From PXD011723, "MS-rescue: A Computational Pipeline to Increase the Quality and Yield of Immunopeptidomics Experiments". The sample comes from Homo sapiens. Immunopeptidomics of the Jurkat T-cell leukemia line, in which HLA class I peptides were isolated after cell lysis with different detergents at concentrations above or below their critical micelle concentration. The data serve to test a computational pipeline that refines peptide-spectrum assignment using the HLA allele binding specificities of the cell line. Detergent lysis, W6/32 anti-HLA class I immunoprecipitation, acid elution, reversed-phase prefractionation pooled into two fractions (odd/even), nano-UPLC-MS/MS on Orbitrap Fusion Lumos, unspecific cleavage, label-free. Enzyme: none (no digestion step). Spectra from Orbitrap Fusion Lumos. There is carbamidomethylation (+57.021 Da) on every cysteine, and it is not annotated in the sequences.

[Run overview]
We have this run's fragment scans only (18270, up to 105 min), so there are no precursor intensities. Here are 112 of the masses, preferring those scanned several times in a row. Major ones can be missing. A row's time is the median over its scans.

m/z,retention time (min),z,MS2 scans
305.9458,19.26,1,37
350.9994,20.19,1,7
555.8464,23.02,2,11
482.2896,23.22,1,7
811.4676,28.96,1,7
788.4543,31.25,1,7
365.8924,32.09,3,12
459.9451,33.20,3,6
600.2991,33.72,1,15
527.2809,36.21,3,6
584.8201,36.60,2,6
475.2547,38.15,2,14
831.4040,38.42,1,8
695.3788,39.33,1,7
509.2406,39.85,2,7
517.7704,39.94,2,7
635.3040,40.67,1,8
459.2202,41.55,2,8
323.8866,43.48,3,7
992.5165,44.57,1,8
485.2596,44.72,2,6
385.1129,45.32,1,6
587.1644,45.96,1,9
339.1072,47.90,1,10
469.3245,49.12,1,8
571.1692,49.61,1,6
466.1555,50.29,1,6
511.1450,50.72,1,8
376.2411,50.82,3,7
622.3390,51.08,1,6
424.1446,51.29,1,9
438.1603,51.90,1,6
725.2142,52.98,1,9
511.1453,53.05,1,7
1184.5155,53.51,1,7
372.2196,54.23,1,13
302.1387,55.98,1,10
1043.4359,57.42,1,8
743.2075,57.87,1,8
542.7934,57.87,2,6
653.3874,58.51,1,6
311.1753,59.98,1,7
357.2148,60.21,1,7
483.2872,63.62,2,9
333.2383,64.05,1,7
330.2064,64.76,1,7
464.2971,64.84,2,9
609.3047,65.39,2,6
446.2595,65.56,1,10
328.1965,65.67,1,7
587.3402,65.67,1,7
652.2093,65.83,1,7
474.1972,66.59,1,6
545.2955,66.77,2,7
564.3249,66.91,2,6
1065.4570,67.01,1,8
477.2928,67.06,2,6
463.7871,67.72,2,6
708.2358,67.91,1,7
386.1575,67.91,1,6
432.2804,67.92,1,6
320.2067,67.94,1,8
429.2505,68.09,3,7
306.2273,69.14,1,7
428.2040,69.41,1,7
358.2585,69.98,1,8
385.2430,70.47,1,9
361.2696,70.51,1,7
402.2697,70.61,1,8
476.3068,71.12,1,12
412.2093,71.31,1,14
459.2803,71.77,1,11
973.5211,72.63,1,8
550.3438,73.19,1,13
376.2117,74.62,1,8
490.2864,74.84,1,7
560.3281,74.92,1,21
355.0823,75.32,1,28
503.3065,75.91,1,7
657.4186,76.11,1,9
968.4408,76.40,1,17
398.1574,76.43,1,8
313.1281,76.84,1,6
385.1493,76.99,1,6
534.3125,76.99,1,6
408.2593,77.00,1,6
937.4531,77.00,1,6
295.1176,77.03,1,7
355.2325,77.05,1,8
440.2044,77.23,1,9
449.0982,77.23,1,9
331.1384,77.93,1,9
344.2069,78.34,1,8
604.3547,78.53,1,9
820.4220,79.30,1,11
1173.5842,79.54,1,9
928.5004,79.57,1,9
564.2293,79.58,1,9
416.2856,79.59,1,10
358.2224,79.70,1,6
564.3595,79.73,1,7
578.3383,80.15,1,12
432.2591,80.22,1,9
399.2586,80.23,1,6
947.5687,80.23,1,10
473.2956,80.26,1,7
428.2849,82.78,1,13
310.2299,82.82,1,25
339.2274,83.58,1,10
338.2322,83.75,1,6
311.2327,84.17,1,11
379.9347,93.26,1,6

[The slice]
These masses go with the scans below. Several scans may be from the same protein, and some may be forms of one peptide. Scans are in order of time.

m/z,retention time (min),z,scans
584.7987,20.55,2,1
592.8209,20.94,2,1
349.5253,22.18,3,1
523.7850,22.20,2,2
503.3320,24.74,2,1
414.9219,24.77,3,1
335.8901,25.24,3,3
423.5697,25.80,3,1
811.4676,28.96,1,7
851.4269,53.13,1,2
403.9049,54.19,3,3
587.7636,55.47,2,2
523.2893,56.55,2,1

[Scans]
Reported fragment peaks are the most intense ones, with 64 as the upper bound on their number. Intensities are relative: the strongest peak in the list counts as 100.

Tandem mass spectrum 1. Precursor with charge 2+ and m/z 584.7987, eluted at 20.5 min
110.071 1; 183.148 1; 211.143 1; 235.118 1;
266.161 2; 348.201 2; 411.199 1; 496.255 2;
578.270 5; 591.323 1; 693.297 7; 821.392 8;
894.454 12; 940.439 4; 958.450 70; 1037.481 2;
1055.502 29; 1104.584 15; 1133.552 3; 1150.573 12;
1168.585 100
Candidates, best first:
  LPHKDQRQM[Oxidation] - 99%
From: FACT complex subunit SSRP1 (SSRP1, Q08945)
Assignments:
mz,ion
110.071,immonium H
183.148,a(2)
211.143,b(2)
235.118,PH internal
266.161,HK internal
348.201,b(3)
411.199,y(6)++
578.270,y(4)
591.323,b(5)
693.297,y(5)
821.392,y(6)
894.454,y(7)-CH4SO
940.439,y(7)-H2O
958.450,y(7)
1055.502,y(8)
1168.585,p

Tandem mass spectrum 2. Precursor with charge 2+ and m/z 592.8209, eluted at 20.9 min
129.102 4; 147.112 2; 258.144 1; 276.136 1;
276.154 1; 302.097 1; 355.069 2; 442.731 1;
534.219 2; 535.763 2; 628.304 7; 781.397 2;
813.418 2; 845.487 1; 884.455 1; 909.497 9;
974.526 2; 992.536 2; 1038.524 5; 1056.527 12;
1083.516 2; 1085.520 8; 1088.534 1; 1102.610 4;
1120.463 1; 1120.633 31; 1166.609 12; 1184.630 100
Candidates, best first:
  KM[Oxidation]KETFKEK - 90%
From: Peroxisomal trans-2-enoyl-CoA reductase (PECR, Q9BY49)
Assignments:
mz,ion
129.102,y(1)-H2O
147.112,y(1)
258.144,y(2)-H2O
276.136,b(2)
276.154,y(2)
845.487,b(7)-CH4SO
974.526,b(8)-CH4SO
992.536,y(8)-CH4SO
1038.524,b(8)
1056.527,y(8)
1184.630,p

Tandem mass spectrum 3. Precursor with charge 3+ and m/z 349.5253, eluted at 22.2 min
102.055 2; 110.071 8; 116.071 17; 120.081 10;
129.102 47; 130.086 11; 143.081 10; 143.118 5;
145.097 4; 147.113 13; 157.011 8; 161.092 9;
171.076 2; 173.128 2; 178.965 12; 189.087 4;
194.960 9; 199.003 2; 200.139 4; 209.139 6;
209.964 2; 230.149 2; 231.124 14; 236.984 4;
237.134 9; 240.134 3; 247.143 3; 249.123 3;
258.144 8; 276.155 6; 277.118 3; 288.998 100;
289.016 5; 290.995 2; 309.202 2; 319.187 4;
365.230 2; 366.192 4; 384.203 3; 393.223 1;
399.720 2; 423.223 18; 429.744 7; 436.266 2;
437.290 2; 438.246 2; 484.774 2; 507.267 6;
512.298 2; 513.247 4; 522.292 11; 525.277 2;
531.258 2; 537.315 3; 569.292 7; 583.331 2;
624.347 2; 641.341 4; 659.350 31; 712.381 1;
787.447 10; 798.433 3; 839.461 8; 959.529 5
Candidates, best first:
  STAKHVFEK - 99%
From: Kinetochore-associated protein 1 (KNTC1, P50748)
Assignments:
mz,ion
102.055,immonium E
110.071,immonium H
120.081,immonium F
129.102,y(1)-H2O
130.086,y(1)-NH3
147.113,y(1)
161.092,a(2)
171.076,b(2)-H2O
189.087,b(2)
258.144,y(2)-H2O
276.155,y(2)
365.230,KHV internal
384.203,HVF internal
423.223,y(3)
429.744,y(7)++
436.266,AKHV internal
438.246,TAKH internal
507.267,b(5)-H2O
512.298,KHVF internal
513.247,HVFE internal
522.292,y(4)
525.277,b(5)
624.347,b(6)
641.341,y(5)-H2O
659.350,y(5)
787.447,y(6)
959.529,y(8)

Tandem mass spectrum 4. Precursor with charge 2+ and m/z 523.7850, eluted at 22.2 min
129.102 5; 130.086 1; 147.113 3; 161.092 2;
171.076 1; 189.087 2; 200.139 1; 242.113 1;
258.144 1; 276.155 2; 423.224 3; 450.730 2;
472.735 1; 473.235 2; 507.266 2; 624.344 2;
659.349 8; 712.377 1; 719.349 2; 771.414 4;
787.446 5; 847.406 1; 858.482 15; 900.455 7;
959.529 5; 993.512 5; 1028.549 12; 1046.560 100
Same neutral mass as scan 3, in a different charge state and at about the same time. The peaks in common include scan 3's b(2), b(6), y(1), y(2), y(3), y(5), y(6) and y(8).
Candidates, best first:
  STAKHVFEK - 99%
From: Kinetochore-associated protein 1 (KNTC1, P50748)
Assignments:
mz,ion
129.102,y(1)-H2O
130.086,y(1)-NH3
147.113,y(1)
161.092,a(2)
171.076,b(2)-H2O
189.087,b(2)
242.113,b(3)-H2O
258.144,y(2)-H2O
276.155,y(2)
423.224,y(3)
450.730,b(8)++
507.266,b(5)-H2O
624.344,b(6)
659.349,y(5)
771.414,b(7)
787.446,y(6)
858.482,y(7)
900.455,b(8)
959.529,y(8)
1046.560,p

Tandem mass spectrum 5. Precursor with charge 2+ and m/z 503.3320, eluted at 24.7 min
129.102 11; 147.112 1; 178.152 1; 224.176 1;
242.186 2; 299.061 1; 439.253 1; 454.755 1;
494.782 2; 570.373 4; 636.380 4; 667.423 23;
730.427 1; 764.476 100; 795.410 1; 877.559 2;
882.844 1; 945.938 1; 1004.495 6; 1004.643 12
Candidates, best first:
  KLPPPVARK - 99%
From: Adenomatous polyposis coli protein (APC, P25054)
Assignments:
mz,ion
129.102,y(1)-H2O
147.112,y(1)
224.176,b(2)-H2O
242.186,b(2)
570.373,y(5)
667.423,y(6)
764.476,y(7)
877.559,y(8)

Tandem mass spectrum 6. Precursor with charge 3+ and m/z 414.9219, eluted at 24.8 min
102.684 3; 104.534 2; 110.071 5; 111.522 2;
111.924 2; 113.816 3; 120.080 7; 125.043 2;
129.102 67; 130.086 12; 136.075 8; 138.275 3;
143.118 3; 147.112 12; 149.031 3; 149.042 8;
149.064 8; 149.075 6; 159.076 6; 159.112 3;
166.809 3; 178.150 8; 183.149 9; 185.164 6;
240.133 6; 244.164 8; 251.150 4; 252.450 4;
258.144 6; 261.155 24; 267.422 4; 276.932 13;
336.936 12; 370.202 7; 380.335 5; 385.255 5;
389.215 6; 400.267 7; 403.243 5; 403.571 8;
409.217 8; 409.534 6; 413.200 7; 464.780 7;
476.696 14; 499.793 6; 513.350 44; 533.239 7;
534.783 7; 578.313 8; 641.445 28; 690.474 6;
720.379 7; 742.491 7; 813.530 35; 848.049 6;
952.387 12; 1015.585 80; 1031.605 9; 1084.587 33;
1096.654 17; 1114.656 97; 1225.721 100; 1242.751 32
Candidates, best first:
  KVSDATKLRPK - 99%
From: Pleckstrin homology domain-containing family A member 1 (PLEKHA1, Q9HB21)
Assignments:
mz,ion
129.102,y(1)-H2O
130.086,y(1)-NH3
147.112,y(1)
244.164,y(2)
400.267,y(3)
413.200,b(4)-NH3
464.780,y(8)++
513.350,y(4)
641.445,y(5)
742.491,y(6)
813.530,y(7)
1015.585,y(9)
1096.654,b(10)
1114.656,y(10)
1242.751,p

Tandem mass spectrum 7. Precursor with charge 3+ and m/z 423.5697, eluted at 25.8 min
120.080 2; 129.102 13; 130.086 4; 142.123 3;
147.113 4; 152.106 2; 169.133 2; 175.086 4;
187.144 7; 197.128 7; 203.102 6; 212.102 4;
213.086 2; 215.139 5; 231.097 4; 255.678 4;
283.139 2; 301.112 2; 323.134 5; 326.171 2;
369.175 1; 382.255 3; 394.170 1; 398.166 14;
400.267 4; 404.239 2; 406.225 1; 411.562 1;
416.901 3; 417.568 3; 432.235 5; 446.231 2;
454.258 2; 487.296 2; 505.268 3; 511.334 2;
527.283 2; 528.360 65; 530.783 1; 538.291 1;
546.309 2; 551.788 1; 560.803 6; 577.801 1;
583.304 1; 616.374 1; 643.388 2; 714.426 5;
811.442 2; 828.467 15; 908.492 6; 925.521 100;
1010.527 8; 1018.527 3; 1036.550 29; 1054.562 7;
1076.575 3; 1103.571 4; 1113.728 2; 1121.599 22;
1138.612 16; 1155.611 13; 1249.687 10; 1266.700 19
Candidates, best first:
  LTEPNADPRKK - 99%
From: Importin-7 (IPO7, O95373)
Assignments:
mz,ion
129.102,y(1)-H2O
130.086,y(1)-NH3
147.113,y(1)
187.144,a(2)
197.128,b(2)-H2O
203.102,TE-CO internal
212.102,PN internal
213.086,DP internal
215.139,b(2)
231.097,TE internal
283.139,PNA internal
301.112,NAD internal
326.171,b(3)-H2O
382.255,PRK internal
398.166,PNAD internal
406.225,y(7)-NH3++
417.568,p-H2O+++
454.258,y(8)-H2O++
511.334,y(4)-NH3
528.360,y(4)
643.388,y(5)
714.426,y(6)
811.442,y(7)-NH3
828.467,y(7)
908.492,y(8)-NH3
925.521,y(8)
1036.550,y(9)-H2O
1054.562,y(9)
1155.611,y(10)

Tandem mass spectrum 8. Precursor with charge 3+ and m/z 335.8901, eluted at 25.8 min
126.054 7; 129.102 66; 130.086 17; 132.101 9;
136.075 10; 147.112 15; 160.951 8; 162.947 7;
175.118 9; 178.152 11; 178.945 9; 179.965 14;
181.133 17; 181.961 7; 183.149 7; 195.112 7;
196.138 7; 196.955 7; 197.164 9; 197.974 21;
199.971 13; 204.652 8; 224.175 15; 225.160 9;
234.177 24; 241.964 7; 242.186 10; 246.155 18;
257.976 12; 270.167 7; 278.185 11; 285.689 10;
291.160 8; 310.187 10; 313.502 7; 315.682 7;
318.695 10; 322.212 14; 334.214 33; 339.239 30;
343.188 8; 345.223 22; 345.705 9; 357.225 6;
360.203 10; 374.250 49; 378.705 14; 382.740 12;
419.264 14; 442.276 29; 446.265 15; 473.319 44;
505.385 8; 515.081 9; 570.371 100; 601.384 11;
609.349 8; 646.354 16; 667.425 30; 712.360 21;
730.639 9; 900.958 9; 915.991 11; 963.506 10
The same neutral mass as scan 5, at another charge. Recurring here: that scan's b(2), y(1), y(5) and y(6).
Candidates, best first:
  KLPPPVARK - 99%
From: Adenomatous polyposis coli protein (APC, P25054)
Assignments:
mz,ion
129.102,y(1)-H2O
130.086,y(1)-NH3
147.112,y(1)
195.112,PP internal
224.175,b(2)-H2O
225.160,b(2)-NH3
242.186,b(2)
285.689,y(5)++
322.212,b(3)-NH3
334.214,y(6)++
339.239,b(3)
357.225,y(3)-NH3
374.250,y(3)
382.740,y(7)++
419.264,b(4)-NH3
473.319,y(4)
570.371,y(5)
667.425,y(6)

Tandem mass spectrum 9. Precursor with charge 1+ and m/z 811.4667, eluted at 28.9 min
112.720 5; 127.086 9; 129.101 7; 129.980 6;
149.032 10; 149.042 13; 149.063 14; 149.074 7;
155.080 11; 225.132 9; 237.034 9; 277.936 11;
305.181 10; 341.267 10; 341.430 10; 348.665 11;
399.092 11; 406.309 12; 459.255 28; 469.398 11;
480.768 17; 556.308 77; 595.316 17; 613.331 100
Candidates, best first:
  VVGPPGTGK - 99%
From: RNA helicase aquarius (AQR, O60306)
Assignments:
mz,ion
127.086,GP-CO internal
129.101,y(1)-H2O
155.080,GP internal
305.181,y(3)
459.255,y(5)
556.308,y(6)
595.316,y(7)-H2O
613.331,y(7)

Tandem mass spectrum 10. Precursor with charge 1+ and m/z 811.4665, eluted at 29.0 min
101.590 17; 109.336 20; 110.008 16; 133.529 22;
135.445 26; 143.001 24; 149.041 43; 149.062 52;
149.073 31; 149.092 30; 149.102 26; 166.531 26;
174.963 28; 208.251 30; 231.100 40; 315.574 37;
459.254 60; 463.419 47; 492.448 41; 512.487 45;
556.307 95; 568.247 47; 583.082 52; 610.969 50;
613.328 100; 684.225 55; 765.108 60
Same precursor as scan 9 and at about the same time. Recurring here: that scan's y(5), y(6) and y(7).
Candidates, best first:
  VVGPPGTGK - 90%
From: RNA helicase aquarius (AQR, O60306)
Assignments:
mz,ion
459.254,y(5)
556.307,y(6)
613.328,y(7)

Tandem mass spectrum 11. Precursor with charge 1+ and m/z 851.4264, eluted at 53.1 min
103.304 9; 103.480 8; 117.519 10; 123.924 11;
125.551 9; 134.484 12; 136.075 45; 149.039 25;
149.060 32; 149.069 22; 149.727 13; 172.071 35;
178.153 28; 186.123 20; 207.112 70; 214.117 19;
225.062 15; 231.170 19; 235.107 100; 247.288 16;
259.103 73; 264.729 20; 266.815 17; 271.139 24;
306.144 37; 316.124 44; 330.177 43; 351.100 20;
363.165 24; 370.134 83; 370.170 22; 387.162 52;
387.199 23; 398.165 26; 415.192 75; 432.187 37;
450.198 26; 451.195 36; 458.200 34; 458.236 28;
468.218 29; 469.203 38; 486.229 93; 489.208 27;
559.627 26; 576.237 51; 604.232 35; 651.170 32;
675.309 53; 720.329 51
Candidates, best first:
  AYAGSGNVL - 99%
From: 26S proteasome non-ATPase regulatory subunit 2 (PSMD2, Q13200)
Assignments:
mz,ion
136.075,immonium Y
207.112,a(2)
231.170,y(2)
235.107,b(2)
259.103,SGN internal
271.139,GNV internal
306.144,b(3)
316.124,GSGN internal
363.165,b(4)
432.187,b(5)-H2O
450.198,b(5)
489.208,b(6)-H2O
604.232,b(7)-NH3
720.329,b(8)

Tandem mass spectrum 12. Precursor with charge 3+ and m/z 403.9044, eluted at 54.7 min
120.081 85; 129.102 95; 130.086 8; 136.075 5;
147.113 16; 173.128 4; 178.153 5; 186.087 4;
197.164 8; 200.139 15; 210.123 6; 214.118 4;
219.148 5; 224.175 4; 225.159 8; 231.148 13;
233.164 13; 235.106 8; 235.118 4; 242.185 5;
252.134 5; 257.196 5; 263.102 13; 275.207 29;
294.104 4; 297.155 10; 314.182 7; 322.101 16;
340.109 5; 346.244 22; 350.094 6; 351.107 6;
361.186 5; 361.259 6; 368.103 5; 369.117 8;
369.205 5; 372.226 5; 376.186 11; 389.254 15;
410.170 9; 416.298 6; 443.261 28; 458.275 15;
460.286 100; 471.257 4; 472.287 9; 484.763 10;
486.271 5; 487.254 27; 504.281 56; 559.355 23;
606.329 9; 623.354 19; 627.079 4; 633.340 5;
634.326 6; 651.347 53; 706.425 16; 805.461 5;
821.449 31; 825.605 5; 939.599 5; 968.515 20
Candidates, best first:
  KLFDFVNAKK - 99%
From: FACT complex subunit SSRP1 (SSRP1, Q08945)
Assignments:
mz,ion
120.081,immonium F
129.102,y(1)-H2O
130.086,y(1)-NH3
147.113,y(1)
186.087,NA internal
200.139,AK internal
214.118,VN internal
224.175,b(2)-H2O
225.159,b(2)-NH3
235.106,FD-CO internal
242.185,b(2)
257.196,y(2)-H2O
263.102,FD internal
275.207,y(2)
314.182,NAK internal
346.244,y(3)
361.186,FVN internal
361.259,a(3)
372.226,b(3)-NH3
376.186,LFD internal
389.254,b(3)
410.170,FDF internal
443.261,y(4)-NH3
460.286,y(4)
484.763,y(8)++
486.271,b(4)-H2O
487.254,b(4)-NH3
504.281,b(4)
559.355,y(5)
623.354,a(5)
633.340,b(5)-H2O
634.326,b(5)-NH3
651.347,b(5)
706.425,y(6)
821.449,y(7)
968.515,y(8)

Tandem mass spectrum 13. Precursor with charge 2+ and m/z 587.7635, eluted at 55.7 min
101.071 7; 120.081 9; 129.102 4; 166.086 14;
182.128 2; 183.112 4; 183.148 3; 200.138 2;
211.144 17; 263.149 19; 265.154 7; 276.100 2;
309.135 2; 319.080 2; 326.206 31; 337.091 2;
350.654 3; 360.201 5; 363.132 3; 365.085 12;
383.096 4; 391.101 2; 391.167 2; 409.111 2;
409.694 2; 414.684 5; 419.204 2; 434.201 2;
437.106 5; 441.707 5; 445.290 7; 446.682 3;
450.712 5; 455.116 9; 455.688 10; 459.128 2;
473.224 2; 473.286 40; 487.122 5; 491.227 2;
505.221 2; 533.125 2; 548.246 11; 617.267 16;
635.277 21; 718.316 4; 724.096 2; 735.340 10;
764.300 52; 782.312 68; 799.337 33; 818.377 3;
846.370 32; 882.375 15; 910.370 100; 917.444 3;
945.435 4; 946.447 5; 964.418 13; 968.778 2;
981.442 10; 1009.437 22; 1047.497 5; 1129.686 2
Candidates, best first:
  RFDESM[Oxidation]QVF - 99%
From: Vam6/Vps39-like protein (VPS39, Q96JC1)
Assignments:
mz,ion
101.071,immonium Q
120.081,immonium F
166.086,y(1)
265.154,y(2)
276.100,M[Oxidation]Q internal
309.135,b(5)-H2O++
363.132,SM[Oxidation]Q internal
419.204,b(3)
446.682,b(7)-H2O++
455.688,b(7)++
505.221,b(8)++
548.246,b(4)
617.267,b(5)-H2O
635.277,b(5)
718.316,b(6)-CH4SO
764.300,b(6)-H2O
782.312,b(6)
846.370,b(7)-CH4SO
882.375,a(7)
910.370,b(7)
945.435,b(8)-CH4SO
981.442,a(8)
1009.437,b(8)

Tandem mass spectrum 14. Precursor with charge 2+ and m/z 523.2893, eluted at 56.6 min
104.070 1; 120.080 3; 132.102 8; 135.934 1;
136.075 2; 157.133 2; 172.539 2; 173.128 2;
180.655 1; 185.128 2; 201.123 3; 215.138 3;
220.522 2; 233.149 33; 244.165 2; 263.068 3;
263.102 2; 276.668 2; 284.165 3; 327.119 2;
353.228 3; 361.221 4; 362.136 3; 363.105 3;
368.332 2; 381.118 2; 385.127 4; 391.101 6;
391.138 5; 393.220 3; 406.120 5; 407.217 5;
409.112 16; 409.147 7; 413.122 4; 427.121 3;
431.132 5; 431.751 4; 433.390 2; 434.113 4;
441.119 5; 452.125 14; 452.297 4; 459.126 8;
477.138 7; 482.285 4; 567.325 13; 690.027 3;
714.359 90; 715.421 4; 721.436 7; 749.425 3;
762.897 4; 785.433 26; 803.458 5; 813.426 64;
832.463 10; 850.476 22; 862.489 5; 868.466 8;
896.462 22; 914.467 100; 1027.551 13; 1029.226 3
Candidates, best first:
  RPVVDM[Oxidation]VTL - 99%
From: Integrin alpha-L (ITGAL, P20701)
Assignments:
mz,ion
132.102,y(1)
173.128,VT-CO internal
201.123,VT internal
215.138,y(2)-H2O
233.149,y(2)
263.068,DM[Oxidation] internal
284.165,b(5)++
353.228,b(3)
362.136,VDM[Oxidation] internal
407.217,b(7)++
452.297,b(4)
567.325,b(5)
714.359,b(6)
749.425,b(7)-CH4SO
785.433,a(7)
813.426,b(7)
850.476,b(8)-CH4SO
896.462,b(8)-H2O
914.467,b(8)

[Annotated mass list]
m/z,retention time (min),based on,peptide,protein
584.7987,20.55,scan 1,LPHKDQRQM[Oxidation],SSRP1
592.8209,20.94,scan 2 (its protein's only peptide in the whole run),KM[Oxidation]KETFKEK,PECR (rests on one peptide)
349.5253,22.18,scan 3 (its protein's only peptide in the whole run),STAKHVFEK,KNTC1 (rests on one peptide)
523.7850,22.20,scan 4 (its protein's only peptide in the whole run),STAKHVFEK,KNTC1 (rests on one peptide)
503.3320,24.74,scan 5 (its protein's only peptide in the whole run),KLPPPVARK,APC (rests on one peptide)
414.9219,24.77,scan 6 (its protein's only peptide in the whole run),KVSDATKLRPK,PLEKHA1 (rests on one peptide)
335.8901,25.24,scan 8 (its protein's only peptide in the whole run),KLPPPVARK,APC (rests on one peptide)
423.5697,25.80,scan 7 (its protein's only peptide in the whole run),LTEPNADPRKK,IPO7 (rests on one peptide)
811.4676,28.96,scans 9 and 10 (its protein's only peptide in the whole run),VVGPPGTGK,AQR (rests on one peptide)
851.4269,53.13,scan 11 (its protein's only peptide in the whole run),AYAGSGNVL,PSMD2 (rests on one peptide)
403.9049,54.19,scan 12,KLFDFVNAKK,SSRP1
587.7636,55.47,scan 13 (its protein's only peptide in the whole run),RFDESM[Oxidation]QVF,VPS39 (rests on one peptide)
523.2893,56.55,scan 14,RPVVDM[Oxidation]VTL,ITGAL

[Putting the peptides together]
- Scans 1 and 12: 2 peptides of FACT complex subunit SSRP1 (SSRP1, Q08945). These scans cover residues 245-253 and 413-422 of its 709 residues.